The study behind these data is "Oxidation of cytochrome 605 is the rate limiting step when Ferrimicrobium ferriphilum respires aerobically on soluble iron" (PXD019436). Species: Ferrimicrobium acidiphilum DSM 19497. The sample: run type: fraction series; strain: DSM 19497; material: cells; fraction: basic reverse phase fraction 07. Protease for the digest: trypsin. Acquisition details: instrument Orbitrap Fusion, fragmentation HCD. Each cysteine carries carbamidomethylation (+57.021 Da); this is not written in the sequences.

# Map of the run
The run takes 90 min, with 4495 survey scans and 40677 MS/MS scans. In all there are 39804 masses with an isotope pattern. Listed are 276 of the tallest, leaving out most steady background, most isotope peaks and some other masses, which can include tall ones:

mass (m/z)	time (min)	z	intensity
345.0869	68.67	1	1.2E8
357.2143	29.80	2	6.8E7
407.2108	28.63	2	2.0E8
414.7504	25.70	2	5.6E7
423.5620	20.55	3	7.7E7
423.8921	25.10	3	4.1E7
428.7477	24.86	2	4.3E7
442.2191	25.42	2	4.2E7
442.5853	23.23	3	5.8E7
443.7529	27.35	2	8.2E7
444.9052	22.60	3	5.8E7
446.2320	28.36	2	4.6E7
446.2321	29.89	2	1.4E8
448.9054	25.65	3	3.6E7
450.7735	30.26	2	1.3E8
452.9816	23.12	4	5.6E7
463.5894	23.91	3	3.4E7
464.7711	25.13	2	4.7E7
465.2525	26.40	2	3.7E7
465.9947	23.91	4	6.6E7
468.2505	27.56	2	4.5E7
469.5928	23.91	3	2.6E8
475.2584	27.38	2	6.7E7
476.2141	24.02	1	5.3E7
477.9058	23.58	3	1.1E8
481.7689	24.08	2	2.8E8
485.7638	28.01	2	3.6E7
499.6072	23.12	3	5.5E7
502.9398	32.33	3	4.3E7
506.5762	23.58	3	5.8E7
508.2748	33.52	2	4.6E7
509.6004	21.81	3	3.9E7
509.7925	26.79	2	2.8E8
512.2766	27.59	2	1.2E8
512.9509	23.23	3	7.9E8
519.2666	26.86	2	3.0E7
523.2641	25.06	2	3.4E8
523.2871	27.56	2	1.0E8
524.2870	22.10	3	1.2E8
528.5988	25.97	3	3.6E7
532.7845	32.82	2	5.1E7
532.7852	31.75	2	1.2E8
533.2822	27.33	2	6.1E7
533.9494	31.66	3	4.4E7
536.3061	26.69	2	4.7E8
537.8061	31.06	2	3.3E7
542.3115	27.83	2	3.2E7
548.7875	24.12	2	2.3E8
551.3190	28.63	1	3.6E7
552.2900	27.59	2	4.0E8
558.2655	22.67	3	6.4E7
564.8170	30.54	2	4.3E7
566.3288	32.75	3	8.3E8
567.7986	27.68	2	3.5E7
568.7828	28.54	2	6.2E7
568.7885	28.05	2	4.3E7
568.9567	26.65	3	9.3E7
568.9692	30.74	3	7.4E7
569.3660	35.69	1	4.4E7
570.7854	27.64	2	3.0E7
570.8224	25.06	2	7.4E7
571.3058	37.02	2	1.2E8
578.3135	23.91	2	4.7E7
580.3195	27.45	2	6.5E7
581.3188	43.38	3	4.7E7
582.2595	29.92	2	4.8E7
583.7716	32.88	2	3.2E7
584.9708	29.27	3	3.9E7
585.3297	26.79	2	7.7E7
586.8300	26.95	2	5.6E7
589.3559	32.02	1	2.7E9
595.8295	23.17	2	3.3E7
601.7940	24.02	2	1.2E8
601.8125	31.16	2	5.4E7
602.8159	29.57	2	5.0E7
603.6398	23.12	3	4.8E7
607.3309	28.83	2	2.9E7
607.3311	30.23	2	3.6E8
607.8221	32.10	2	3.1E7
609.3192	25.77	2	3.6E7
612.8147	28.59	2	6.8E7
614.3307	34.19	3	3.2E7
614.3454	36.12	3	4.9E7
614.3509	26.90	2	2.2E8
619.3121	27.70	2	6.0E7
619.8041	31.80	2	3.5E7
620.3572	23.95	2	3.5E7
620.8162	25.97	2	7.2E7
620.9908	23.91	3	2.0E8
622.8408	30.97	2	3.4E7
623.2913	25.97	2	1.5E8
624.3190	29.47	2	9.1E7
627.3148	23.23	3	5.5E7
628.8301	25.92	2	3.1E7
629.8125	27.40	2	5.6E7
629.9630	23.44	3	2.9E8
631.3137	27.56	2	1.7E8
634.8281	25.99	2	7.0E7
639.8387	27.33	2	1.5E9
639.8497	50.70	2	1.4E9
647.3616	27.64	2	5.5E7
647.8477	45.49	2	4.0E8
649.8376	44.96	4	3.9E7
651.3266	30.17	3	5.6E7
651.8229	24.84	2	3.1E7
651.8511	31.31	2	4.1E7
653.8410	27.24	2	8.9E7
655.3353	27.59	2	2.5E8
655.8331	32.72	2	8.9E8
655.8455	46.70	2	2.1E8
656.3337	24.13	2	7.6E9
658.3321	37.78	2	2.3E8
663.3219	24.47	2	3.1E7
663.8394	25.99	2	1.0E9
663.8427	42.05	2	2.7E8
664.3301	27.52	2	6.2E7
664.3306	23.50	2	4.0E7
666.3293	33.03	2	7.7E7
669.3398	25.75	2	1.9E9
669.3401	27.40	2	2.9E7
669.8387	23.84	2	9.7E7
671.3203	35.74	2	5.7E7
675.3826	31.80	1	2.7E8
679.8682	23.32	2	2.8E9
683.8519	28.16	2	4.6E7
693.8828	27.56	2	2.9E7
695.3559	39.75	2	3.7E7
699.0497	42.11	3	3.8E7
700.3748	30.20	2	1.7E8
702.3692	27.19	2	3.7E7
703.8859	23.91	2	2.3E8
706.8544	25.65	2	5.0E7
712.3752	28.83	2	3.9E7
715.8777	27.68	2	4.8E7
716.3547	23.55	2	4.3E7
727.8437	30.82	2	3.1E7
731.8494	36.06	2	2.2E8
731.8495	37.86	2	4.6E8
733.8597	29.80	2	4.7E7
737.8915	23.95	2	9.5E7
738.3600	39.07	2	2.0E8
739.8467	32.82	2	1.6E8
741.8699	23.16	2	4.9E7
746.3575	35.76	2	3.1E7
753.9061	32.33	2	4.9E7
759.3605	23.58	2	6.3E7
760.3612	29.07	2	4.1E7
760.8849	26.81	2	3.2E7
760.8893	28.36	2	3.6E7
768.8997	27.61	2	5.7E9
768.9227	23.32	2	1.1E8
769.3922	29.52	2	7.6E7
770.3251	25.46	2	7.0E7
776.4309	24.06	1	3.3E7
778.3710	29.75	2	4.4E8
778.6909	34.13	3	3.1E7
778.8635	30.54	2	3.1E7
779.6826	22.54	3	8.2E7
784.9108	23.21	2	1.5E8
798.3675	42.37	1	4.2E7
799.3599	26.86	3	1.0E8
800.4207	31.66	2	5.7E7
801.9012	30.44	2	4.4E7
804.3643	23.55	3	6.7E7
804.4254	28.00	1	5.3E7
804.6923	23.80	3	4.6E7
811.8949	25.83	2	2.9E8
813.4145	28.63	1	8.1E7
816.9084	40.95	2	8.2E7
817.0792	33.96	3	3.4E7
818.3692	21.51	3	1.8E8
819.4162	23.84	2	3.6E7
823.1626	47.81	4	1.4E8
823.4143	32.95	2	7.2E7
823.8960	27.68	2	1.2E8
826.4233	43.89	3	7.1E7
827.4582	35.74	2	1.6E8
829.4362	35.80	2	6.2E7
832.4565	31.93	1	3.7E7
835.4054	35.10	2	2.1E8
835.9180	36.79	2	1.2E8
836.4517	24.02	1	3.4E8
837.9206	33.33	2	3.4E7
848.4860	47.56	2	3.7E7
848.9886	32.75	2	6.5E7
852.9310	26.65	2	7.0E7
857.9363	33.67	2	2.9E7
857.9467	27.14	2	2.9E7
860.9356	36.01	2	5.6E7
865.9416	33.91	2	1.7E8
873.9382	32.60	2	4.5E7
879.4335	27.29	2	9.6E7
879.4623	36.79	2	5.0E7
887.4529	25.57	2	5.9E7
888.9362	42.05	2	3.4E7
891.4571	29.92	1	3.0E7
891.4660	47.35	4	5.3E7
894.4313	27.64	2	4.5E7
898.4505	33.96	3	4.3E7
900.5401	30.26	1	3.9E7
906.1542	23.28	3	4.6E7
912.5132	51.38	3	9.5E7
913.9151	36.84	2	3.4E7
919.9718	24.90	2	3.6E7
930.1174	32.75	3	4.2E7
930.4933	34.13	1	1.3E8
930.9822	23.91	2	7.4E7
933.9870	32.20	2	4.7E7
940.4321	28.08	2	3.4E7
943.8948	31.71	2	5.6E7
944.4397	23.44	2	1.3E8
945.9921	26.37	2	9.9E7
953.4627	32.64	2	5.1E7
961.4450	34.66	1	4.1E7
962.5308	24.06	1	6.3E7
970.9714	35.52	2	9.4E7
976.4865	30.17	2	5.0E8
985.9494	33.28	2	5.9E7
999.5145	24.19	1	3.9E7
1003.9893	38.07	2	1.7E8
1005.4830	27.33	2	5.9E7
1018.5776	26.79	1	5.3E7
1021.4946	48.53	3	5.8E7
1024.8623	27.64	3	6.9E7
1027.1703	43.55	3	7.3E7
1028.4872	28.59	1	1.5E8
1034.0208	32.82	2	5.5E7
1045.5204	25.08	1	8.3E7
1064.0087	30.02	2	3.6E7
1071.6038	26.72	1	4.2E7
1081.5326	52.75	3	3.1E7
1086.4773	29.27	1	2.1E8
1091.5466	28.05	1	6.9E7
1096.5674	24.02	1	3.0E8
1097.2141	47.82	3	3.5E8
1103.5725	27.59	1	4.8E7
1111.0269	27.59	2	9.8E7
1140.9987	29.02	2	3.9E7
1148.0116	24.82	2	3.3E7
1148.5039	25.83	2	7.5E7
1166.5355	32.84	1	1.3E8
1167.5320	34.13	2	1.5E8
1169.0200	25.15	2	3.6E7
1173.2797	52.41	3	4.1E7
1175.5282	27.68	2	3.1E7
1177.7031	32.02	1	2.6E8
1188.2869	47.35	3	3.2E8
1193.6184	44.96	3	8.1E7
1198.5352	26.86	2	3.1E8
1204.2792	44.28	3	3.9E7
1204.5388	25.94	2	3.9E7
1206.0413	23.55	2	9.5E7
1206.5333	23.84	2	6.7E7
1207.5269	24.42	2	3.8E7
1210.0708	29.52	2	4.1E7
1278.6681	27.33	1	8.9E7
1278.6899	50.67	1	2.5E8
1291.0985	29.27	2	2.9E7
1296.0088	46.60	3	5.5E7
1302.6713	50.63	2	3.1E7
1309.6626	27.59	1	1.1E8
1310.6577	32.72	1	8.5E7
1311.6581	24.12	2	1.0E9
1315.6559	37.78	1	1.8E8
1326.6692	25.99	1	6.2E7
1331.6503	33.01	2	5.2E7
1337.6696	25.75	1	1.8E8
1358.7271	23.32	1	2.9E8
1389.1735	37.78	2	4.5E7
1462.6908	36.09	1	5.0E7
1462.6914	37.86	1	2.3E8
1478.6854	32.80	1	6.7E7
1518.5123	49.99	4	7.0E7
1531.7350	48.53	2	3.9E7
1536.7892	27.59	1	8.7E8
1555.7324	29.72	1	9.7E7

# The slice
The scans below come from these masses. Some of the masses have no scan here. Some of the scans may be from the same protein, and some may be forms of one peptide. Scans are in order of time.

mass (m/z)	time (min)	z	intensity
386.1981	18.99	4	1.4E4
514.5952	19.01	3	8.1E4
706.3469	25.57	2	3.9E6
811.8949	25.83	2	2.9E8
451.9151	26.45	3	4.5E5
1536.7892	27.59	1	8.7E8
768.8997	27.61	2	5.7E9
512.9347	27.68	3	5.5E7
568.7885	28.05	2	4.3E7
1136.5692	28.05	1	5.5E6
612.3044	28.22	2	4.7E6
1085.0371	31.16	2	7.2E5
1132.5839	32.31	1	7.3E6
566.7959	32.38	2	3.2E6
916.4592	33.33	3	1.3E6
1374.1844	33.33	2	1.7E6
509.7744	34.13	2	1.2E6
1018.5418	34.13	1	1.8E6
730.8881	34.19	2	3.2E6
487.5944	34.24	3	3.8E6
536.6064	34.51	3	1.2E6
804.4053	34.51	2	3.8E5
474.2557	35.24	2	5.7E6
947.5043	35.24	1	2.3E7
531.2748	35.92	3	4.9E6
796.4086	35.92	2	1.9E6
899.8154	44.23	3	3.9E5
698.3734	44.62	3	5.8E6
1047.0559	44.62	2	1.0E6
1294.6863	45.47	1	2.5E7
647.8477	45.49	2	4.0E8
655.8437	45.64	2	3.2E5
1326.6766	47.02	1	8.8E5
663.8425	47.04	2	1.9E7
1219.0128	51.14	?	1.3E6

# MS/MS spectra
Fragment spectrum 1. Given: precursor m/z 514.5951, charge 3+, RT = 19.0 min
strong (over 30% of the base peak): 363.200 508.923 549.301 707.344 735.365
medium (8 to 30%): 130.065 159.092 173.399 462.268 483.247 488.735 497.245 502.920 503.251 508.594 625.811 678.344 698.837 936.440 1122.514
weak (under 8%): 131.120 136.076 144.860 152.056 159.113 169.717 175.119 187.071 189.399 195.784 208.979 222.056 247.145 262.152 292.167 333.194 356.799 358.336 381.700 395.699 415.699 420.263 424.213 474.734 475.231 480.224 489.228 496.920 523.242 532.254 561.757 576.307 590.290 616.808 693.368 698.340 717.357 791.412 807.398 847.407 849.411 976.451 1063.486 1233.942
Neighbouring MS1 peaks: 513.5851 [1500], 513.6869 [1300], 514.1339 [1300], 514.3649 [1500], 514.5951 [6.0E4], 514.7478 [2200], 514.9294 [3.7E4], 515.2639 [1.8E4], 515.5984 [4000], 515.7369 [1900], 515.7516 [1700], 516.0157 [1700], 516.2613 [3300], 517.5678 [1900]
Potential peptides: {"KYKWSNGESVTSR": "near certain, 99%"}
From: Periplasmic oligopeptide-binding protein (oppA, A0A0D8FXN5)
Labelled peaks: 549.301 -> y(5), 508.923 -> parent-NH3 3+, 363.200 -> y(3), 707.344 -> y(12) 2+, 735.365 -> y(7), 462.268 -> y(4), 497.245 -> b(8) 2+, 625.811 -> y(11) 2+, 678.344 -> y(6), 1122.514 -> y(10), 508.594 -> parent-H2O 3+, 936.440 -> y(9), 159.092 -> immonium W, 698.837 -> y(12)-NH3 2+, 488.735 -> b(8)-NH3 2+, 292.167 -> b(2), 262.152 -> y(2), 849.411 -> y(8), 395.699 -> b(6)-NH3 2+, 1063.486 -> b(9)-NH3, 847.407 -> b(7)-NH3, 698.340 -> y(12)-H2O 2+, 187.071 -> int GE, 616.808 -> y(11)-H2O 2+, 717.357 -> y(7)-H2O, 424.213 -> b(7)-NH3 2+, 420.263 -> b(3), 590.290 -> b(10) 2+, 693.368 -> b(5), 976.451 -> b(8)-NH3, 175.119 -> y(1), 136.076 -> immonium Y

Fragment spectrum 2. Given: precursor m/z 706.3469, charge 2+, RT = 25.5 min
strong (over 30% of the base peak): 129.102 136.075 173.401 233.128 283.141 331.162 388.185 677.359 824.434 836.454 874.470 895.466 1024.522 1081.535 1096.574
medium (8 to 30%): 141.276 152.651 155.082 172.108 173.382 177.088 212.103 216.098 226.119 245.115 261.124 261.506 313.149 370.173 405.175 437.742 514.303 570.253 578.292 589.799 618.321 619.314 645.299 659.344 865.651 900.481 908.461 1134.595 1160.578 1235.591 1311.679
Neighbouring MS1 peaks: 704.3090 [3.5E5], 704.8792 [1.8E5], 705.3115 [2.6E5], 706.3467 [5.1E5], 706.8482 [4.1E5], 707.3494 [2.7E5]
Potential peptides: {"VKGGTAYFAEGPGAS": "near certain, 98%"}
From: Periplasmic oligopeptide-binding protein (oppA, A0A0D8FXN5)
Labelled peaks: 331.162 -> y(4), 1081.535 -> b(11), 1024.522 -> b(10), 388.185 -> y(5), 283.141 -> int GPGA, 677.359 -> b(7), 824.434 -> b(8), 895.466 -> b(9), 136.075 -> immonium Y, 226.119 -> int PGA, 212.103 -> int GPG, 155.082 -> int GP, 216.098 -> y(3)-H2O, 514.303 -> b(6), 370.173 -> y(5)-H2O, 1160.578 -> b(12)-H2O, 659.344 -> b(7)-H2O, 589.799 -> b(12) 2+, 313.149 -> y(4)-H2O, 177.088 -> y(2), 570.253 -> y(7)-H2O

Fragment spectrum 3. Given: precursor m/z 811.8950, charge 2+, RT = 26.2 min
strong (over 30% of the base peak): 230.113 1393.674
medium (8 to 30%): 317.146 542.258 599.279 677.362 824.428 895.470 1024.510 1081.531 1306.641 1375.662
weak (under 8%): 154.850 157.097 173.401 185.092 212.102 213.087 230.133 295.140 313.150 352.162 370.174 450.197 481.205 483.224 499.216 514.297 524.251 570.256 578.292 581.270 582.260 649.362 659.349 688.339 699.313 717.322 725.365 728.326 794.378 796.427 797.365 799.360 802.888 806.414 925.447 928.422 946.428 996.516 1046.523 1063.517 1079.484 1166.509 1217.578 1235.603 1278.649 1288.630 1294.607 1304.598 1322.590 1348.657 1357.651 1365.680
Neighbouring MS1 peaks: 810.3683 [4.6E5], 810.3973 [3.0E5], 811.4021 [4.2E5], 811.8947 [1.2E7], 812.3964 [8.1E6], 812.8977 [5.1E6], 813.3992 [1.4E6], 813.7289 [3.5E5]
Compared with scan 2, this peptide measures about 211.10 Da heavier. Recurring here: that scan's b(6), b(7), b(8), b(9), b(10) and b(11). Shifted by that mass: that scan's y(4) to 542.258 (y(6) here), y(5) to 599.279 (y(7) here).
Potential peptides: {"VKGGTAYFAEGPGASPN": "near certain, 99%"}
From: Periplasmic oligopeptide-binding protein (oppA, A0A0D8FXN5)
Labelled peaks: 230.113 -> y(2), 1393.674 -> b(15), 317.146 -> y(3), 1306.641 -> b(14), 1375.662 -> b(15)-H2O, 1024.510 -> b(10), 599.279 -> y(7), 1081.531 -> b(11), 542.258 -> y(6), 895.470 -> b(9), 824.428 -> b(8), 677.362 -> b(7), 213.087 -> y(2)-NH3, 185.092 -> int SP, 370.174 -> y(4)-H2O, 1365.680 -> a(15), 1288.630 -> b(14)-H2O, 1235.603 -> b(13), 802.888 -> parent-H2O 2+, 514.297 -> b(6), 1278.649 -> a(14), 799.360 -> y(9), 313.150 -> int PGAS, 581.270 -> y(7)-H2O, 483.224 -> int TAYF, 946.428 -> y(10), 524.251 -> y(6)-H2O, 688.339 -> b(15)-H2O 2+, 806.414 -> b(8)-H2O, 649.362 -> a(7), 728.326 -> y(8), 659.349 -> b(7)-H2O, 928.422 -> y(10)-H2O, 996.516 -> a(10), 157.097 -> int SP-CO, 1063.517 -> b(11)-H2O, 212.102 -> y(2)-H2O

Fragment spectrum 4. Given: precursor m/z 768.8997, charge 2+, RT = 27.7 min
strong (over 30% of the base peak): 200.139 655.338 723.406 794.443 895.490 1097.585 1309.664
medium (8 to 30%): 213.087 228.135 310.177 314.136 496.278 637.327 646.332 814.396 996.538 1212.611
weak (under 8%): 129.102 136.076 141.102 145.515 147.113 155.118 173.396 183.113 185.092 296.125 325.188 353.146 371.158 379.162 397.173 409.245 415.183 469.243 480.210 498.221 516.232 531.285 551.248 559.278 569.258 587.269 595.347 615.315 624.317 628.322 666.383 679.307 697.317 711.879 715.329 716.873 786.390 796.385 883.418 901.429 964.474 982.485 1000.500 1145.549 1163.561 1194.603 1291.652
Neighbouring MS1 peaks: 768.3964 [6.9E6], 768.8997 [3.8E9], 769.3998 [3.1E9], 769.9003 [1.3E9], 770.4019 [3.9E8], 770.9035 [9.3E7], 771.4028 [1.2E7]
Potential peptides: {"NLPDTTTAGAVSVYK": "near certain, 99%"}
From: Periplasmic oligopeptide-binding protein (oppA, A0A0D8FXN5)
Labelled peaks: 1309.664 -> y(13), 655.338 -> y(13) 2+, 200.139 -> a(2), 895.490 -> y(9), 723.406 -> y(7), 1097.585 -> y(11), 794.443 -> y(8), 646.332 -> y(13)-H2O 2+, 996.538 -> y(10), 1212.611 -> y(12), 213.087 -> int PD, 314.136 -> int PDT, 496.278 -> y(4), 228.135 -> b(2), 310.177 -> y(2), 814.396 -> b(8), 595.347 -> y(5), 185.092 -> int PD-CO, 415.183 -> int PDTT, 1291.652 -> y(13)-H2O, 666.383 -> y(6), 711.879 -> y(14) 2+, 587.269 -> int PDTTTA, 296.125 -> int PDT-H2O, 147.113 -> y(1), 796.385 -> b(8)-H2O, 516.232 -> int PDTTT, 325.188 -> b(3), 409.245 -> y(3), 1194.603 -> y(12)-H2O, 136.076 -> immonium Y, 129.102 -> y(1)-H2O

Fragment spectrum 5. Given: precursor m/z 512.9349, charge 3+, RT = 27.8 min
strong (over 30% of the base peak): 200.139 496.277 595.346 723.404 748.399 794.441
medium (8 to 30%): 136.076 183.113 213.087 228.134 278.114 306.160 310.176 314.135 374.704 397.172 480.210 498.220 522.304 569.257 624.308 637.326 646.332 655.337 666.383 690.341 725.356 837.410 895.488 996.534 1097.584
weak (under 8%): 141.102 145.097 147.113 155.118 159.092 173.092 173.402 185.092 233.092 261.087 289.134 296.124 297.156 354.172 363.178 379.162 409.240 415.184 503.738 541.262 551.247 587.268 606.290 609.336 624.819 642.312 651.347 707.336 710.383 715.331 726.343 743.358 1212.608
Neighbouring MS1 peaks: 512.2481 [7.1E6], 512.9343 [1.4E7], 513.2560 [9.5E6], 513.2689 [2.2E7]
Same neutral mass as scan 4, at another charge and at about the same time. The peaks in common include that scan's y(6), y(7), y(8), y(9), y(10), y(11), y(12) and y(13) 2+.
Potential peptides: {"NLPDTTTAGAVSVYK": "near certain, 99%"}
From: Periplasmic oligopeptide-binding protein (oppA, A0A0D8FXN5)
Labelled peaks: 723.404 -> y(7), 200.139 -> a(2), 794.441 -> y(8), 496.277 -> y(4), 595.346 -> y(5), 228.134 -> b(2), 655.337 -> y(13) 2+, 895.488 -> y(9), 310.176 -> y(2), 666.383 -> y(6), 314.135 -> int PDT, 213.087 -> int PD, 136.076 -> immonium Y, 1097.584 -> y(11), 646.332 -> y(13)-H2O 2+, 996.534 -> y(10), 296.124 -> int PDT-H2O, 1212.608 -> y(12), 415.184 -> int PDTT, 409.240 -> y(3), 743.358 -> b(7), 147.113 -> y(1), 185.092 -> int PD-CO, 541.262 -> b(5), 173.092 -> int TA, 587.268 -> int PDTTTA, 145.097 -> int TA-CO, 642.312 -> b(6)

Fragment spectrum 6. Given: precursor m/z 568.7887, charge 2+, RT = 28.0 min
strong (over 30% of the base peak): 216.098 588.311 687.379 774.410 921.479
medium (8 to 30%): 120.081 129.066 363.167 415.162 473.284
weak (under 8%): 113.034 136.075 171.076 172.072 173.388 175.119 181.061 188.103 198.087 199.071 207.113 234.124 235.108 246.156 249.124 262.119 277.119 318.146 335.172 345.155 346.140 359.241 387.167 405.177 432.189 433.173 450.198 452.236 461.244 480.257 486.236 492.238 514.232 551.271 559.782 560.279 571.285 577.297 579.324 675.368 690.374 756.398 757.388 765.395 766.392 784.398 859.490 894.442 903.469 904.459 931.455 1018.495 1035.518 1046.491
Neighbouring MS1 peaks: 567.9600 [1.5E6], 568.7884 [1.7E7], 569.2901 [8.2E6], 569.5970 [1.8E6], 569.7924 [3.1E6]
Potential peptides: {"TNFSVDNLAR": "near certain, 99%"}
From: Periplasmic oligopeptide-binding protein (oppA, A0A0D8FXN5)
Labelled peaks: 921.479 -> y(8), 774.410 -> y(7), 216.098 -> b(2), 687.379 -> y(6), 588.311 -> y(5), 473.284 -> y(4), 120.081 -> immonium F, 363.167 -> b(3), 175.119 -> y(1), 188.103 -> a(2), 199.071 -> b(2)-NH3, 433.173 -> b(4)-NH3, 246.156 -> y(2), 234.124 -> int NF-CO, 560.279 -> parent-NH3 2+, 903.469 -> y(8)-H2O, 235.108 -> int FS, 432.189 -> b(4)-H2O, 1035.518 -> y(9), 756.398 -> y(7)-H2O, 346.140 -> b(3)-NH3, 198.087 -> b(2)-H2O, 1018.495 -> y(9)-NH3, 359.241 -> y(3), 904.459 -> y(8)-NH3, 207.113 -> int FS-CO, 262.119 -> int NF, 461.244 -> y(8) 2+, 757.388 -> y(7)-NH3, 450.198 -> b(4), 559.782 -> parent-H2O 2+, 571.285 -> y(5)-NH3, 345.155 -> b(3)-H2O, 452.236 -> y(8)-H2O 2+, 335.172 -> a(3)

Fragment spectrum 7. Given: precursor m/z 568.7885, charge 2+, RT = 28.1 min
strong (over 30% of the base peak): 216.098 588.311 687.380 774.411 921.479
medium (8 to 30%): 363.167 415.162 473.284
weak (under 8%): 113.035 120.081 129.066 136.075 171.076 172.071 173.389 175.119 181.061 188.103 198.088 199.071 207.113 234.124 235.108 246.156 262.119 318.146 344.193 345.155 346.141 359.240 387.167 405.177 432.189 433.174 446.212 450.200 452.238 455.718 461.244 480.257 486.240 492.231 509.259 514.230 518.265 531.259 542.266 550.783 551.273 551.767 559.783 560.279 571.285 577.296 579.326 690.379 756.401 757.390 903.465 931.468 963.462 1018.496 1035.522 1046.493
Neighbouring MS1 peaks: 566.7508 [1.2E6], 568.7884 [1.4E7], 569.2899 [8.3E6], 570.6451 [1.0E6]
Same precursor as scan 6 and at about the same time. The peaks in common include scan 6's y(3), y(4), y(5), y(6), y(7), y(8), y(8) 2+ and y(9).
Potential peptides: {"TNFSVDNLAR": "near certain, 99%"}
From: Periplasmic oligopeptide-binding protein (oppA, A0A0D8FXN5)
Labelled peaks: 921.479 -> y(8), 774.411 -> y(7), 216.098 -> b(2), 687.380 -> y(6), 588.311 -> y(5), 473.284 -> y(4), 363.167 -> b(3), 560.279 -> parent-NH3 2+, 433.174 -> b(4)-NH3, 120.081 -> immonium F, 188.103 -> a(2), 199.071 -> b(2)-NH3, 246.156 -> y(2), 461.244 -> y(8) 2+, 175.119 -> y(1), 559.783 -> parent-H2O 2+, 432.189 -> b(4)-H2O, 234.124 -> int NF-CO, 450.200 -> b(4), 346.141 -> b(3)-NH3, 198.088 -> b(2)-H2O, 235.108 -> int FS, 1018.496 -> y(9)-NH3, 1035.522 -> y(9), 756.401 -> y(7)-H2O, 903.465 -> y(8)-H2O, 359.240 -> y(3), 531.259 -> b(5)-H2O, 262.119 -> int NF, 757.390 -> y(7)-NH3, 452.238 -> y(8)-H2O 2+, 509.259 -> y(9)-H2O 2+, 345.155 -> b(3)-H2O, 207.113 -> int FS-CO, 518.265 -> y(9) 2+, 344.193 -> y(6) 2+, 571.285 -> y(5)-NH3

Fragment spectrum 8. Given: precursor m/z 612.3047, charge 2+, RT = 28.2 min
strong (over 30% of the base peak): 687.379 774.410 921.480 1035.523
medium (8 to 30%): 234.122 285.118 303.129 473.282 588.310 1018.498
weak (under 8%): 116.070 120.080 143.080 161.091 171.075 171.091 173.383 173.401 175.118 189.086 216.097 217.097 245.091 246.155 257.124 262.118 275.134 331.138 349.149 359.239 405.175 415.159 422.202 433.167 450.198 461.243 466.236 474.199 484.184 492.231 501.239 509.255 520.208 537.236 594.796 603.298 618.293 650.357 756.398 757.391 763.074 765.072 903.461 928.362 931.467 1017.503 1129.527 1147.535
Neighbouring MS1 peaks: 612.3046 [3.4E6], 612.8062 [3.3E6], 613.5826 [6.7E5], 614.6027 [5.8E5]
Against scan 6, this peptide measures about 87.03 Da heavier. Shared peaks include that scan's y(3), y(4), y(5), y(6), y(7), y(8), y(8) 2+ and y(9). Moved by the same mass: that scan's b(2) to 303.129 (b(3) here), b(3) to 450.198 (b(4) here), b(4) to 537.236 (b(5) here).
Potential peptides: {"STNFSVDNLAR": "near certain, 99%"}
From: Periplasmic oligopeptide-binding protein (oppA, A0A0D8FXN5)
Labelled peaks: 774.410 -> y(7), 921.480 -> y(8), 687.379 -> y(6), 1035.523 -> y(9), 588.310 -> y(5), 473.282 -> y(4), 234.122 -> int NF-CO, 303.129 -> b(3), 1018.498 -> y(9)-NH3, 285.118 -> b(3)-H2O, 189.086 -> b(2), 161.091 -> a(2), 171.075 -> b(2)-H2O, 175.118 -> y(1), 262.118 -> int NF, 246.155 -> y(2), 422.202 -> a(4), 450.198 -> b(4), 120.080 -> immonium F, 603.298 -> parent-H2O 2+, 216.097 -> int TN, 756.398 -> y(7)-H2O, 331.138 -> int NFS-H2O, 509.255 -> y(9)-H2O 2+, 461.243 -> y(8) 2+, 903.461 -> y(8)-H2O, 359.239 -> y(3), 1017.503 -> y(9)-H2O, 757.391 -> y(7)-NH3, 520.208 -> b(5)-NH3, 275.134 -> a(3), 349.149 -> int NFS, 618.293 -> b(6)-H2O, 537.236 -> b(5), 433.167 -> b(4)-NH3

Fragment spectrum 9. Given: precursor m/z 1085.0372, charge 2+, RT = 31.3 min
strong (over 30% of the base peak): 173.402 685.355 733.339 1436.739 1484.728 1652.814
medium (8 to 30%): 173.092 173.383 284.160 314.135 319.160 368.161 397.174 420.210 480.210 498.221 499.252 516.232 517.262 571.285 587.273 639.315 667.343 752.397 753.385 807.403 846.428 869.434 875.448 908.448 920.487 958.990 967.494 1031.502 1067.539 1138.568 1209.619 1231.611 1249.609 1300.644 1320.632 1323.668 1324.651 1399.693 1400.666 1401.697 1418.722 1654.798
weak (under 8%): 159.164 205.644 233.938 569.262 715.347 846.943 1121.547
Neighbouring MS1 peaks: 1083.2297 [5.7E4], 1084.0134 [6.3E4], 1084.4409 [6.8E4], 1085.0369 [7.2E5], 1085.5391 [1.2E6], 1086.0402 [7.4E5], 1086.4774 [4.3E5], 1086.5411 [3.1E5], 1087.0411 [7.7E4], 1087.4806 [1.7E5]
Potential peptides: {"TSLSQPAPSPTAANLPDTTTAGA": "very likely, 90%"}
From: Periplasmic oligopeptide-binding protein (oppA, A0A0D8FXN5)
Labelled peaks: 1436.739 -> b(15), 733.339 -> y(8), 1652.814 -> y(18), 1484.728 -> y(16), 685.355 -> b(7), 1418.722 -> b(15)-H2O, 869.434 -> b(9), 1067.539 -> b(11), 667.343 -> b(7)-H2O, 517.262 -> b(5), 499.252 -> b(5)-H2O, 1300.644 -> y(14), 1138.568 -> b(12), 1323.668 -> b(14), 846.428 -> y(9), 284.160 -> b(3)-H2O, 319.160 -> y(4), 1209.619 -> b(13), 314.135 -> int PDT, 1031.502 -> y(11), 516.232 -> int PDTTT, 173.092 -> int TA, 420.210 -> y(5), 1121.547 -> b(12)-NH3

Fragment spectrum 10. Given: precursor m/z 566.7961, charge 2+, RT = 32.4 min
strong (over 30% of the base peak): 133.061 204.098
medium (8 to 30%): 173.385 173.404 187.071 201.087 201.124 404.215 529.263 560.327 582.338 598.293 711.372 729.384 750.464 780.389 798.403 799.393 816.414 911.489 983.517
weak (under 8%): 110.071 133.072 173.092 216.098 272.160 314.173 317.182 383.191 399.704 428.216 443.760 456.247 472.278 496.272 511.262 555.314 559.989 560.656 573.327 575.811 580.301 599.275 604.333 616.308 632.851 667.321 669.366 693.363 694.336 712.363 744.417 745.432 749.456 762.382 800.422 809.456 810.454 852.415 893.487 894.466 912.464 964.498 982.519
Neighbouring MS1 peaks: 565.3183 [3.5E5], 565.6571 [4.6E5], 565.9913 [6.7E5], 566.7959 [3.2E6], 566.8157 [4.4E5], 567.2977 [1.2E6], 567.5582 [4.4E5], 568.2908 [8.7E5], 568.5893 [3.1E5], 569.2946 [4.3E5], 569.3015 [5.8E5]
Potential peptides: {"AELNTSLSLAN": "near certain, 99%"}
From: Periplasmic oligopeptide-binding protein (oppA, A0A0D8FXN5)
Labelled peaks: 133.061 -> y(1), 204.098 -> y(2), 798.403 -> b(8)-H2O, 201.087 -> b(2), 187.071 -> y(2)-NH3, 816.414 -> b(8), 711.372 -> b(7)-H2O, 799.393 -> b(8)-NH3, 911.489 -> b(9)-H2O, 529.263 -> b(5), 201.124 -> int SL, 404.215 -> y(4), 729.384 -> b(7), 598.293 -> b(6)-H2O, 983.517 -> b(10)-NH3, 272.160 -> int SLA, 173.092 -> a(2), 428.216 -> b(4), 982.519 -> b(10)-H2O, 317.182 -> y(3), 912.464 -> b(9)-NH3, 216.098 -> int NT, 604.333 -> y(6), 314.173 -> b(3), 599.275 -> b(6)-NH3

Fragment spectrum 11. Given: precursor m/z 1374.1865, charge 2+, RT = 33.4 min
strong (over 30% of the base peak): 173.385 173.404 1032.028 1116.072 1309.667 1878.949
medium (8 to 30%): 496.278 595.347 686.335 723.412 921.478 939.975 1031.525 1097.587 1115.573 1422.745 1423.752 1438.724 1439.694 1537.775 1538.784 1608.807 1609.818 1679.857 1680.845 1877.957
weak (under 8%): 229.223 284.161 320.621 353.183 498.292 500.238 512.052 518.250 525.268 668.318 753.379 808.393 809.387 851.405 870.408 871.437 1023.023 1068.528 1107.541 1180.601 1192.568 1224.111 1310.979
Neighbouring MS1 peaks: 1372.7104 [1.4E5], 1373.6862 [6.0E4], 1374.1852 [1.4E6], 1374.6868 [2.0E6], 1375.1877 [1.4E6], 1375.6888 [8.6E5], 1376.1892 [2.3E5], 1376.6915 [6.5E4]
Compared with scan 4, this peptide measures about 1210.57 Da heavier. Recurring here: that scan's y(4), y(5), y(7), y(11) and y(13). Shifted by that mass: scan 4's b(2) to 1438.724 (b(15) here).
Potential peptides: {"TSLSQ(+0.98)PAPSPTAAN(+0.98)LPDTTTAGAVSVYK": "very likely, 90%"}
From: Periplasmic oligopeptide-binding protein (oppA, A0A0D8FXN5)
Labelled peaks: 1309.667 -> y(13), 1115.573 -> y(23) 2+, 496.278 -> y(4), 1609.818 -> y(16) iso1, 1031.525 -> y(21) 2+, 1538.784 -> y(15) iso1, 1608.807 -> y(16), 1537.775 -> y(15), 1877.957 -> y(19), 1422.745 -> y(14), 1097.587 -> y(11), 723.412 -> y(7), 686.335 -> b(7), 1438.724 -> b(15), 1679.857 -> y(17), 595.347 -> y(5), 500.238 -> b(5)-H2O, 284.161 -> b(3)-H2O, 1068.528 -> b(11), 353.183 -> int PAPS, 1023.023 -> y(21)-NH3 2+, 870.408 -> b(9), 1192.568 -> b(13)-H2O, 668.318 -> b(7)-H2O, 525.268 -> int PSPTAA, 518.250 -> b(5)

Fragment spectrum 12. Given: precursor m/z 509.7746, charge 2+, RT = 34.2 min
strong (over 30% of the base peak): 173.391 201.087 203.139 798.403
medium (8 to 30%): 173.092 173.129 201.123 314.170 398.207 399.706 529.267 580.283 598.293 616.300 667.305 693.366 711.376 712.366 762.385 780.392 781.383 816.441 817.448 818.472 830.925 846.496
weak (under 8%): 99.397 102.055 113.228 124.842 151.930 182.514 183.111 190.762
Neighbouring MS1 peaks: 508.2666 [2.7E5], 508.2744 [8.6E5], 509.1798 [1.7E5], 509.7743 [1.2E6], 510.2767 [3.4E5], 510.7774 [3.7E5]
Relative to scan 10, this peptide measures about 114.04 Da lighter. Shared peaks include that scan's b(2), b(3) and b(5). Shifted by that mass: that scan's y(3) to 203.139 (y(2) here).
Potential peptides: {"AELNTSLSLA": "near certain, 99%"}
From: Periplasmic oligopeptide-binding protein (oppA, A0A0D8FXN5)
Labelled peaks: 798.403 -> b(8)-H2O, 201.087 -> b(2), 203.139 -> y(2), 173.092 -> a(2), 598.293 -> b(6)-H2O, 529.267 -> b(5), 711.376 -> b(7)-H2O, 616.300 -> b(6), 712.366 -> b(7)-NH3, 314.170 -> b(3), 818.472 -> y(8), 102.055 -> immonium E

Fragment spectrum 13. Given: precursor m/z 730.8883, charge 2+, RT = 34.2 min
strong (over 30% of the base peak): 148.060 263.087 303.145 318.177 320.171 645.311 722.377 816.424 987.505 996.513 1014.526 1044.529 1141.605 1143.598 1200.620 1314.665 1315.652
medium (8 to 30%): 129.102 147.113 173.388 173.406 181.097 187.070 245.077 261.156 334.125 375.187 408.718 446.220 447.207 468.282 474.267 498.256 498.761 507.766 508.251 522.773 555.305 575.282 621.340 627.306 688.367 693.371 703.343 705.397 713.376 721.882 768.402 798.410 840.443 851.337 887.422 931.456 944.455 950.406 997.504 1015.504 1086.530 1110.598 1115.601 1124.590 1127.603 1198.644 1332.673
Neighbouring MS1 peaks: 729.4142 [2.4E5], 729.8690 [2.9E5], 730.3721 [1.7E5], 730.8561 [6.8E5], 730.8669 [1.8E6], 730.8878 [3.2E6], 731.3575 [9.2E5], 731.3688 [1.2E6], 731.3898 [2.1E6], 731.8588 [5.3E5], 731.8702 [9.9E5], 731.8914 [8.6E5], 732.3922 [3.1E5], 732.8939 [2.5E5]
Potential peptides: {"YRPLYFFGVGNK": "near certain, 99%"}
From: Periplasmic oligopeptide-binding protein (oppA, A0A0D8FXN5)
Labelled peaks: 1141.605 -> y(10), 1143.598 -> b(9), 1200.620 -> b(10), 1314.665 -> b(11), 1044.529 -> b(8), 318.177 -> y(3), 320.171 -> b(2), 722.377 -> parent-NH3 2+, 987.505 -> b(7), 303.145 -> b(2)-NH3, 840.443 -> b(6), 1115.601 -> a(9), 129.102 -> y(1)-H2O, 721.882 -> parent-H2O 2+, 474.267 -> y(5), 693.371 -> b(5), 768.402 -> y(7), 261.156 -> y(2), 147.113 -> y(1), 621.340 -> y(6), 522.773 -> b(8) 2+

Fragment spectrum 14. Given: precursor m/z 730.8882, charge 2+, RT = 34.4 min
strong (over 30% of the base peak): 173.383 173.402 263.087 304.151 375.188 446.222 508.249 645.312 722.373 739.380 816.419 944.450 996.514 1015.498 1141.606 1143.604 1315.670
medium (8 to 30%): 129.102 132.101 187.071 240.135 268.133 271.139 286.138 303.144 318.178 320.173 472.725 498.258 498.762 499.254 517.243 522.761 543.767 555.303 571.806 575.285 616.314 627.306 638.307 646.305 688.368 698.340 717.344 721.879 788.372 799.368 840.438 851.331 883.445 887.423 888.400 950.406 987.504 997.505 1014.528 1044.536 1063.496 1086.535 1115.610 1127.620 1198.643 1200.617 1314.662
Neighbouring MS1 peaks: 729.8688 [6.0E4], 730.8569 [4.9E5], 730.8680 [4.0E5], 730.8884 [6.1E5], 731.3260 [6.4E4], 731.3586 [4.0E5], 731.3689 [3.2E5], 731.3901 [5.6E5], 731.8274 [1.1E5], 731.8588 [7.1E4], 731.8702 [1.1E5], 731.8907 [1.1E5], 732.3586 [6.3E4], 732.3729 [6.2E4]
The same precursor as scan 13 and at about the same time. The peaks in common include scan 13's b(7), b(8), b(8) 2+, b(9), b(10), b(11), y(3) and y(10).
Potential peptides: {"YRPLYFFGVGNK": "near certain, 99%"}
From: Periplasmic oligopeptide-binding protein (oppA, A0A0D8FXN5)
Labelled peaks: 1141.606 -> y(10), 1143.604 -> b(9), 1315.670 -> b(11) iso1, 722.373 -> parent-NH3 2+, 303.144 -> b(2)-NH3, 1115.610 -> a(9), 1314.662 -> b(11), 1200.617 -> b(10), 987.504 -> b(7), 318.178 -> y(3), 1044.536 -> b(8), 320.173 -> b(2), 129.102 -> y(1)-H2O, 721.879 -> parent-H2O 2+, 522.761 -> b(8) 2+, 840.438 -> b(6)

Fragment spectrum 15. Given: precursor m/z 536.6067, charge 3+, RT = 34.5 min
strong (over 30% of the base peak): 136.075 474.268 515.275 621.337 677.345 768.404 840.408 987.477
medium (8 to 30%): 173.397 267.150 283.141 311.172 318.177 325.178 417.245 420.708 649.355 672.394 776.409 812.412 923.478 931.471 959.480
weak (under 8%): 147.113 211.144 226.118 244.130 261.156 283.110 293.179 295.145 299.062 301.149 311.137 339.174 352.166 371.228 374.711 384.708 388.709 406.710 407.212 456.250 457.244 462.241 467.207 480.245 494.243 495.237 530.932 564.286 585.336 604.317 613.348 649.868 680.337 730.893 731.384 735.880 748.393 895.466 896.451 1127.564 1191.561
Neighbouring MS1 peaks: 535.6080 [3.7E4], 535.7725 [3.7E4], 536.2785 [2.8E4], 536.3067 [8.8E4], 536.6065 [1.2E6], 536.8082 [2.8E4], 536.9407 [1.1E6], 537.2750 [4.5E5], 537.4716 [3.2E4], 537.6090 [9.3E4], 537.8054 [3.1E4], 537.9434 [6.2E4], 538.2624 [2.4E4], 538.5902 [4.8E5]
Compared with scan 13, the neutral mass is about 147.04 Da heavier. The peaks in common include that scan's y(1), y(2), y(3), y(5), y(6) and y(7). Moved by the same mass: that scan's b(2) to 467.207 (b(3) here), b(5) to 840.408 (b(6) here), b(6) to 987.477 (b(7) here), b(8) to 1191.561 (b(9) here).
Potential peptides: {"M(+15.99)YRPLYFFGVGNK": "near certain, 99%"}
From: Periplasmic oligopeptide-binding protein (oppA, A0A0D8FXN5)
Labelled peaks: 840.408 -> b(6), 621.337 -> y(6), 474.268 -> y(5), 677.345 -> b(5), 987.477 -> b(7), 136.075 -> immonium Y, 515.275 -> parent-CH4SO 3+, 768.404 -> y(7), 318.177 -> y(3), 776.409 -> b(6)-CH4SO, 649.355 -> y(11) 2+, 420.708 -> b(6) 2+, 812.412 -> a(6), 311.172 -> y(6) 2+, 417.245 -> y(4), 923.478 -> b(7)-CH4SO, 959.480 -> a(7), 931.471 -> y(8), 267.150 -> int FF-CO, 339.174 -> b(5) 2+, 494.243 -> b(7) 2+, 467.207 -> b(3), 261.156 -> y(2), 384.708 -> y(7) 2+, 1191.561 -> b(9), 604.317 -> y(6)-NH3, 530.932 -> parent-NH3 3+, 730.893 -> y(12) 2+, 147.113 -> y(1), 613.348 -> b(5)-CH4SO, 301.149 -> y(3)-NH3, 1127.564 -> b(9)-CH4SO, 283.110 -> a(2), 295.145 -> int FF, 311.137 -> int YF, 352.166 -> int FFG, 457.244 -> y(5)-NH3, 244.130 -> y(2)-NH3, 211.144 -> int PL

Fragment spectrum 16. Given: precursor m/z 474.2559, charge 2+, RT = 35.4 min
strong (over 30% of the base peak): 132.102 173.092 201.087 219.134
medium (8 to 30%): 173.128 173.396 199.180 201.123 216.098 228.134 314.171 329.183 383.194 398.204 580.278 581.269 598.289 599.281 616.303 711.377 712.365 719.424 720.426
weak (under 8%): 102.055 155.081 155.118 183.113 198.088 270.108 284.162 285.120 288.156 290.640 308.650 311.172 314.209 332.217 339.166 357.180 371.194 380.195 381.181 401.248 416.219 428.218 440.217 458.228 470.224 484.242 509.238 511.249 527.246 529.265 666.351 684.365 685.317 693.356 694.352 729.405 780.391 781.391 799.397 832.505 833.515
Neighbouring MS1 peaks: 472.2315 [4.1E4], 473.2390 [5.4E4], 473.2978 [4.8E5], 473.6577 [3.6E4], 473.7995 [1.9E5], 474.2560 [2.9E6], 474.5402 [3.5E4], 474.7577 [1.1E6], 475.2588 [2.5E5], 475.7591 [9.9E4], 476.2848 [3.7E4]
Against scan 12, the neutral mass is about 71.04 Da lighter. Shared peaks include that scan's b(2), b(3), b(5) and b(6). Moved by the same mass: that scan's y(2) to 132.102 (y(1) here).
Potential peptides: {"AELNTSLSL": "near certain, 99%"}
From: Periplasmic oligopeptide-binding protein (oppA, A0A0D8FXN5)
Labelled peaks: 219.134 -> y(2), 132.102 -> y(1), 201.087 -> b(2), 173.092 -> a(2), 201.123 -> y(2)-H2O, 598.289 -> b(6)-H2O, 216.098 -> int NT, 314.171 -> b(3), 711.377 -> b(7)-H2O, 329.183 -> int LNT, 616.303 -> b(6), 228.134 -> int LN, 712.365 -> b(7)-NH3, 529.265 -> b(5), 428.218 -> b(4), 102.055 -> immonium E, 729.405 -> y(7)-H2O, 311.172 -> int LNT-H2O, 288.156 -> int SLS, 314.209 -> y(3)-H2O, 357.180 -> int ELN, 799.397 -> b(8)-NH3, 339.166 -> int ELN-H2O, 511.249 -> b(5)-H2O, 198.088 -> int NT-H2O, 458.228 -> int ELNT, 332.217 -> y(3)

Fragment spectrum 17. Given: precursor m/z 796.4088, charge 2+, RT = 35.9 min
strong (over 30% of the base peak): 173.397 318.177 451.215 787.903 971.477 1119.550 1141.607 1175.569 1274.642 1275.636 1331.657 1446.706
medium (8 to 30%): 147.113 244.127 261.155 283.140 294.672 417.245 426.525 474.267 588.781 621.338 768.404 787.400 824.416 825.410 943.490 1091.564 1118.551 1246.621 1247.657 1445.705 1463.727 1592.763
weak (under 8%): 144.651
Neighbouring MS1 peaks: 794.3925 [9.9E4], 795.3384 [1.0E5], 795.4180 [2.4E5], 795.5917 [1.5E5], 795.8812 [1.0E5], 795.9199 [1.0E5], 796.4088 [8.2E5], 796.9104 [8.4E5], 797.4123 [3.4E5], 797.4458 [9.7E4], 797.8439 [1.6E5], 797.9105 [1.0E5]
Relative to scan 15, the neutral mass is about 16.00 Da lighter. The peaks in common include scan 15's y(1), y(2), y(3), y(4), y(5), y(6) and y(7). Shifted by that mass: that scan's b(3) to 451.215, b(6) to 824.416, b(7) to 971.477, b(9) to 1175.569.
Potential peptides: {"MYRPLYFFGVGNK": "near certain, 99%"}
From: Periplasmic oligopeptide-binding protein (oppA, A0A0D8FXN5)
Labelled peaks: 1275.636 -> b(10) iso1, 1274.642 -> b(10), 318.177 -> y(3), 1175.569 -> b(9), 787.903 -> parent-NH3 2+, 1141.607 -> y(10), 1331.657 -> b(11), 451.215 -> b(3), 971.477 -> b(7), 1118.551 -> b(8), 474.267 -> y(5), 1445.705 -> b(12), 787.400 -> parent-H2O 2+, 768.404 -> y(7), 147.113 -> y(1), 417.245 -> y(4), 824.416 -> b(6), 621.338 -> y(6), 244.127 -> y(2)-NH3, 943.490 -> a(7), 261.155 -> y(2)

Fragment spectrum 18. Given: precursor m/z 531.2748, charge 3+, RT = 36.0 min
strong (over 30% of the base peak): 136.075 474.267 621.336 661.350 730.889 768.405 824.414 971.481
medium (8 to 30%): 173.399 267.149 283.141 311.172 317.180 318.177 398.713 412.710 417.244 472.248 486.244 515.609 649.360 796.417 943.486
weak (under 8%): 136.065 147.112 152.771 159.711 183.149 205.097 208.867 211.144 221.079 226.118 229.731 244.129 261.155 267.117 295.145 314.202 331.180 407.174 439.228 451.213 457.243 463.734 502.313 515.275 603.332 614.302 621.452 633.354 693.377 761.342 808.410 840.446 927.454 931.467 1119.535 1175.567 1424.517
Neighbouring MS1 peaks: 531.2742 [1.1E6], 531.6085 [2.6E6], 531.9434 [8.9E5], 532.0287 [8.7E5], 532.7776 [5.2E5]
Same neutral mass as scan 17, at another charge and at about the same time. The peaks in common include that scan's b(9), y(1), y(2), y(3), y(4), y(5), y(6) and y(7).
Potential peptides: {"MYRPLYFFGVGNK": "near certain, 99%"}
From: Periplasmic oligopeptide-binding protein (oppA, A0A0D8FXN5)
Labelled peaks: 824.414 -> b(6), 474.267 -> y(5), 621.336 -> y(6), 971.481 -> b(7), 661.350 -> b(5), 768.405 -> y(7), 730.889 -> y(12) 2+, 136.075 -> immonium Y, 318.177 -> y(3), 796.417 -> a(6), 943.486 -> a(7), 417.244 -> y(4), 649.360 -> y(11) 2+, 486.244 -> b(7) 2+, 311.172 -> y(6) 2+, 267.149 -> int FF-CO, 412.710 -> b(6) 2+, 451.213 -> b(3), 633.354 -> a(5), 931.467 -> y(8), 261.155 -> y(2), 1175.567 -> b(9), 267.117 -> a(2), 183.149 -> int PL-CO, 147.112 -> y(1), 331.180 -> b(5) 2+, 457.243 -> y(5)-NH3, 244.129 -> y(2)-NH3, 205.097 -> int FG, 211.144 -> int PL, 295.145 -> int FF

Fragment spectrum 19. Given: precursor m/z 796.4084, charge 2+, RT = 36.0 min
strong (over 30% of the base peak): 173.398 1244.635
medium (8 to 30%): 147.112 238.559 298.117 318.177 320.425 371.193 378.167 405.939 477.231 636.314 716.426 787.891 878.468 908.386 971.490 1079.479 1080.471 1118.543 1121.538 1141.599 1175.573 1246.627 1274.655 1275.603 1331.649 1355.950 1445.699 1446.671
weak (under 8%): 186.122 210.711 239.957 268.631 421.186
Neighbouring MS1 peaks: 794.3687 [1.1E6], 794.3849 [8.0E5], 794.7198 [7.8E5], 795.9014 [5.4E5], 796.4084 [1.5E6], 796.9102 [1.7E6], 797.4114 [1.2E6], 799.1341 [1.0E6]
Same neutral mass as scan 18, in a different charge state and at about the same time. Recurring here: scan 18's b(7), b(9), y(1) and y(3).
Potential peptides: {"MYRPLYFFGVGNK": "near certain, 99%"}
From: Periplasmic oligopeptide-binding protein (oppA, A0A0D8FXN5)
Labelled peaks: 1274.655 -> b(10), 1141.599 -> y(10), 1331.649 -> b(11), 1175.573 -> b(9), 1445.699 -> b(12), 318.177 -> y(3), 787.891 -> parent-NH3 2+, 1118.543 -> b(8), 971.490 -> b(7), 147.112 -> y(1), 477.231 -> b(7)-H2O 2+

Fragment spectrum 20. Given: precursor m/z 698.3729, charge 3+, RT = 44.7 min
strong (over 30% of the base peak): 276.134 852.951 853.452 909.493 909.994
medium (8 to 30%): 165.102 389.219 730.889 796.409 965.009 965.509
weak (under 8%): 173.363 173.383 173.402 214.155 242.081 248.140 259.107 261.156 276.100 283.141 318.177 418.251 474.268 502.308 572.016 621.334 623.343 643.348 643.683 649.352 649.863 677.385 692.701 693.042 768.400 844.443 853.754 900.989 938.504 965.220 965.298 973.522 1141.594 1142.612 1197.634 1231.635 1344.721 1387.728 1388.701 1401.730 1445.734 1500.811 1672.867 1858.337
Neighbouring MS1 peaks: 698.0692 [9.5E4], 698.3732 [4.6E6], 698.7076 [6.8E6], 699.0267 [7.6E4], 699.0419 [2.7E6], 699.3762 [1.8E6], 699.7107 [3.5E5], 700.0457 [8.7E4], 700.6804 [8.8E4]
Against scan 17, the neutral mass is about 501.29 Da heavier. Recurring here: scan 17's y(2), y(3), y(5), y(6), y(7) and y(10).
Potential peptides: {"FQILMYRPLYFFGVGNK": "near certain, 99%"}
From: Periplasmic oligopeptide-binding protein (oppA, A0A0D8FXN5)
Labelled peaks: 909.994 -> y(15) 2+ iso1, 909.493 -> y(15) 2+, 853.452 -> y(14) 2+ iso1, 852.951 -> y(14) 2+, 276.134 -> b(2), 796.409 -> b(6), 730.889 -> y(12) 2+, 389.219 -> b(3), 259.107 -> b(2)-NH3, 318.177 -> y(3), 1141.594 -> y(10), 973.522 -> y(16) 2+, 621.334 -> y(6), 474.268 -> y(5), 768.400 -> y(7), 248.140 -> a(2), 693.042 -> parent-NH3 3+ iso1, 844.443 -> y(14)-NH3 2+, 502.308 -> b(4), 649.352 -> y(11) 2+, 692.701 -> parent-NH3 3+, 261.156 -> y(2)

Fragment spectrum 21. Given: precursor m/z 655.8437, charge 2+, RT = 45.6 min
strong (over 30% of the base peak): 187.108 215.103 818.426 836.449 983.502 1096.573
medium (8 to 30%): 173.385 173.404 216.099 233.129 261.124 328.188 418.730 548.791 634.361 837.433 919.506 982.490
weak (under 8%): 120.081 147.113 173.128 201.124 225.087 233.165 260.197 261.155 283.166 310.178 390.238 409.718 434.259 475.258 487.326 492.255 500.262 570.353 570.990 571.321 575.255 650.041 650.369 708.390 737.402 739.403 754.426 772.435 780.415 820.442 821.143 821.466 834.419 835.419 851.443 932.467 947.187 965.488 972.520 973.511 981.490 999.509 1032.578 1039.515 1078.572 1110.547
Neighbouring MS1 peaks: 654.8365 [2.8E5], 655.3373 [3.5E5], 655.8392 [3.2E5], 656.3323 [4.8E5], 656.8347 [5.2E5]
Potential peptides: {"DVIFW(+15.99)M(+15.99)NLLK": "likely, 75%"}
From: Periplasmic oligopeptide-binding protein (oppA, A0A0D8FXN5), if the peptide is right
Labelled peaks: 983.502 -> y(7), 215.103 -> b(2), 187.108 -> a(2), 548.791 -> y(8) 2+, 328.188 -> b(3), 919.506 -> y(7)-CH4SO, 634.361 -> y(5), 492.255 -> y(7) 2+, 260.197 -> y(2), 147.113 -> y(1), 487.326 -> y(4), 772.435 -> y(6)-CH4SO, 120.081 -> immonium F, 310.178 -> b(3)-H2O, 475.258 -> b(4)

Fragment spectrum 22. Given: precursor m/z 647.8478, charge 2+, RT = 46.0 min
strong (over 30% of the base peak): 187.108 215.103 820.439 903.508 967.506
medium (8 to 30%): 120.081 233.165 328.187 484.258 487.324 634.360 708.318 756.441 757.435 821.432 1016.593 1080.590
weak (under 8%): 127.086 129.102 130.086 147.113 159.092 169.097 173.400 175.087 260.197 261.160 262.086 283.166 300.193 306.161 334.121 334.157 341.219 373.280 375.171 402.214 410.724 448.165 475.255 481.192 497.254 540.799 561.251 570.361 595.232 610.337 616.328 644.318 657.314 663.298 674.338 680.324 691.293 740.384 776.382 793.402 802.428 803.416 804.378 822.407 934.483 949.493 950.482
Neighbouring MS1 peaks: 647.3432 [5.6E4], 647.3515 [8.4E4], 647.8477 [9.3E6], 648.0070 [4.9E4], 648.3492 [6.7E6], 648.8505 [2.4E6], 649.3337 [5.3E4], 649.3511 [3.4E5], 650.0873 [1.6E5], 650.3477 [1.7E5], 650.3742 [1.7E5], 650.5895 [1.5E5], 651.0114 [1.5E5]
Potential peptides: {"DVIFWM(+15.99)NLLK": "near certain, 99%"}
From: Periplasmic oligopeptide-binding protein (oppA, A0A0D8FXN5)
Labelled peaks: 967.506 -> y(7), 820.439 -> y(6), 187.108 -> a(2), 215.103 -> b(2), 903.508 -> y(7)-CH4SO, 1080.590 -> y(8), 756.441 -> y(6)-CH4SO, 328.187 -> b(3), 634.360 -> y(5), 1016.593 -> y(8)-CH4SO, 233.165 -> int IF-CO, 487.324 -> y(4), 484.258 -> y(7) 2+, 120.081 -> immonium F, 147.113 -> y(1), 260.197 -> y(2), 570.361 -> y(5)-CH4SO, 561.251 -> int WM(+15.99)NL, 261.160 -> int IF, 410.724 -> y(6) 2+, 130.086 -> y(1)-NH3, 375.171 -> int M(+15.99)NL, 803.416 -> y(6)-NH3, 540.799 -> y(8) 2+, 595.232 -> int FWM(+15.99)N, 334.157 -> int FW, 373.280 -> y(3), 448.165 -> int WM(+15.99)N, 334.121 -> int WM(+15.99), 306.161 -> int FW-CO, 475.255 -> b(4), 950.482 -> y(7)-NH3, 159.092 -> immonium W, 262.086 -> int M(+15.99)N, 129.102 -> y(1)-H2O, 300.193 -> a(3), 402.214 -> y(6)-NH3 2+, 481.192 -> int FWM(+15.99), 341.219 -> int NLL

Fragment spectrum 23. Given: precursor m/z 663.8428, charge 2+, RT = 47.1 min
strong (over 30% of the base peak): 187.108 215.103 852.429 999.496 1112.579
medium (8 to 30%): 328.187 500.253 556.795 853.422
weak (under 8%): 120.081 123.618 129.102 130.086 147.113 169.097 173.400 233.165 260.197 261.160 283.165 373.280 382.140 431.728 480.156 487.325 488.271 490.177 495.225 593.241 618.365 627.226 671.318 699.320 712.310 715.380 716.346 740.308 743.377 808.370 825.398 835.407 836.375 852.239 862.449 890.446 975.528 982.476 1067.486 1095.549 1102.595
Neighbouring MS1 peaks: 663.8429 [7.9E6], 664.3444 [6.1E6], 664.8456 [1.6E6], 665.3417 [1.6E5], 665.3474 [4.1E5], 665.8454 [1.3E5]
Relative to scan 22, the neutral mass is about 31.99 Da heavier. Recurring here: scan 22's b(2), b(3), y(1), y(2), y(3) and y(4). Moved by the same mass, divided by the ion's charge: that scan's y(6) to 852.429, y(7) to 999.496, y(7) 2+ to 500.253, y(8) to 1112.579, y(8) 2+ to 556.795.
Potential peptides: {"DVIFW(+31.99)M(+15.99)NLLK": "very likely, 90%"}
From: Periplasmic oligopeptide-binding protein (oppA, A0A0D8FXN5)
Labelled peaks: 999.496 -> y(7), 1112.579 -> y(8), 187.108 -> a(2), 215.103 -> b(2), 852.429 -> y(6), 556.795 -> y(8) 2+, 328.187 -> b(3), 500.253 -> y(7) 2+, 233.165 -> int IF-CO, 147.113 -> y(1), 487.325 -> y(4), 260.197 -> y(2), 120.081 -> immonium F, 261.160 -> int IF, 627.226 -> int FW(+31.99)M(+15.99)N, 373.280 -> y(3), 593.241 -> int W(+31.99)M(+15.99)NL, 982.476 -> y(7)-NH3, 130.086 -> y(1)-NH3, 129.102 -> y(1)-H2O, 480.156 -> int W(+31.99)M(+15.99)N, 835.407 -> y(6)-NH3, 1067.486 -> b(8), 1095.549 -> y(8)-NH3

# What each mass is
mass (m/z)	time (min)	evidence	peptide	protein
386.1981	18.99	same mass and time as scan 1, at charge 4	KYKWSNGESVTSR	oppA
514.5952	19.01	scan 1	KYKWSNGESVTSR	oppA
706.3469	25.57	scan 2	VKGGTAYFAEGPGAS	oppA
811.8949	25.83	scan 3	VKGGTAYFAEGPGASPN	oppA
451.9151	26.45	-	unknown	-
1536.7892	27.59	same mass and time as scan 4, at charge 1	NLPDTTTAGAVSVYK	oppA
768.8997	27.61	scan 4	NLPDTTTAGAVSVYK	oppA
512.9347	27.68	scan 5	NLPDTTTAGAVSVYK	oppA
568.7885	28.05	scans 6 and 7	TNFSVDNLAR	oppA
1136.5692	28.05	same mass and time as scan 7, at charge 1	TNFSVDNLAR	oppA
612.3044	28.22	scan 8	STNFSVDNLAR	oppA
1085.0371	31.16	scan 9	TSLSQPAPSPTAANLPDTTTAGA	oppA
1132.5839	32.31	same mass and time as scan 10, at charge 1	AELNTSLSLAN	oppA
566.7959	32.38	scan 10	AELNTSLSLAN	oppA
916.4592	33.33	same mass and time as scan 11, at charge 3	TSLSQ(+0.98)PAPSPTAAN(+0.98)LPDTTTAGAVSVYK	oppA
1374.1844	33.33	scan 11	TSLSQ(+0.98)PAPSPTAAN(+0.98)LPDTTTAGAVSVYK	oppA
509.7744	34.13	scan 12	AELNTSLSLA	oppA
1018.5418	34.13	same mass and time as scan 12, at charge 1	AELNTSLSLA	oppA
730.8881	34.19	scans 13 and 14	YRPLYFFGVGNK	oppA
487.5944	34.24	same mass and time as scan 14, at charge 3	YRPLYFFGVGNK	oppA
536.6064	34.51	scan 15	M(+15.99)YRPLYFFGVGNK	oppA
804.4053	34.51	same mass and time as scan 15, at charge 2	M(+15.99)YRPLYFFGVGNK	oppA
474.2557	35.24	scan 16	AELNTSLSL	oppA
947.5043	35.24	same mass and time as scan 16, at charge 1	AELNTSLSL	oppA
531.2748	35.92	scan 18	MYRPLYFFGVGNK	oppA
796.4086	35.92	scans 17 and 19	MYRPLYFFGVGNK	oppA
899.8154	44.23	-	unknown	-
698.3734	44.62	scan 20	FQILMYRPLYFFGVGNK	oppA
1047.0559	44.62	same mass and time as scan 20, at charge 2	FQILMYRPLYFFGVGNK	oppA
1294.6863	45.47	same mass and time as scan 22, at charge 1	DVIFWM(+15.99)NLLK	oppA
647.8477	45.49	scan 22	DVIFWM(+15.99)NLLK	oppA
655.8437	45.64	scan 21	DVIFW(+15.99)M(+15.99)NLLK (uncertain)	oppA, if the peptide is right
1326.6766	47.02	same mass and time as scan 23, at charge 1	DVIFW(+31.99)M(+15.99)NLLK	oppA
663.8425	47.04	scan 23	DVIFW(+31.99)M(+15.99)NLLK	oppA
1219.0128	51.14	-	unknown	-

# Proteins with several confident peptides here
- Scans 1, 2, 3, 4, 5, 6, 7, 8, 9, 10, 11, 12, 13, 14, 15, 16, 17, 18, 19, 20, 22 and 23: 15 peptides of Periplasmic oligopeptide-binding protein (oppA, A0A0D8FXN5). These scans cover residues 54-70, 78-116, 133-155 and 215-242 of its 626 residues. Scan 21 may belong here too.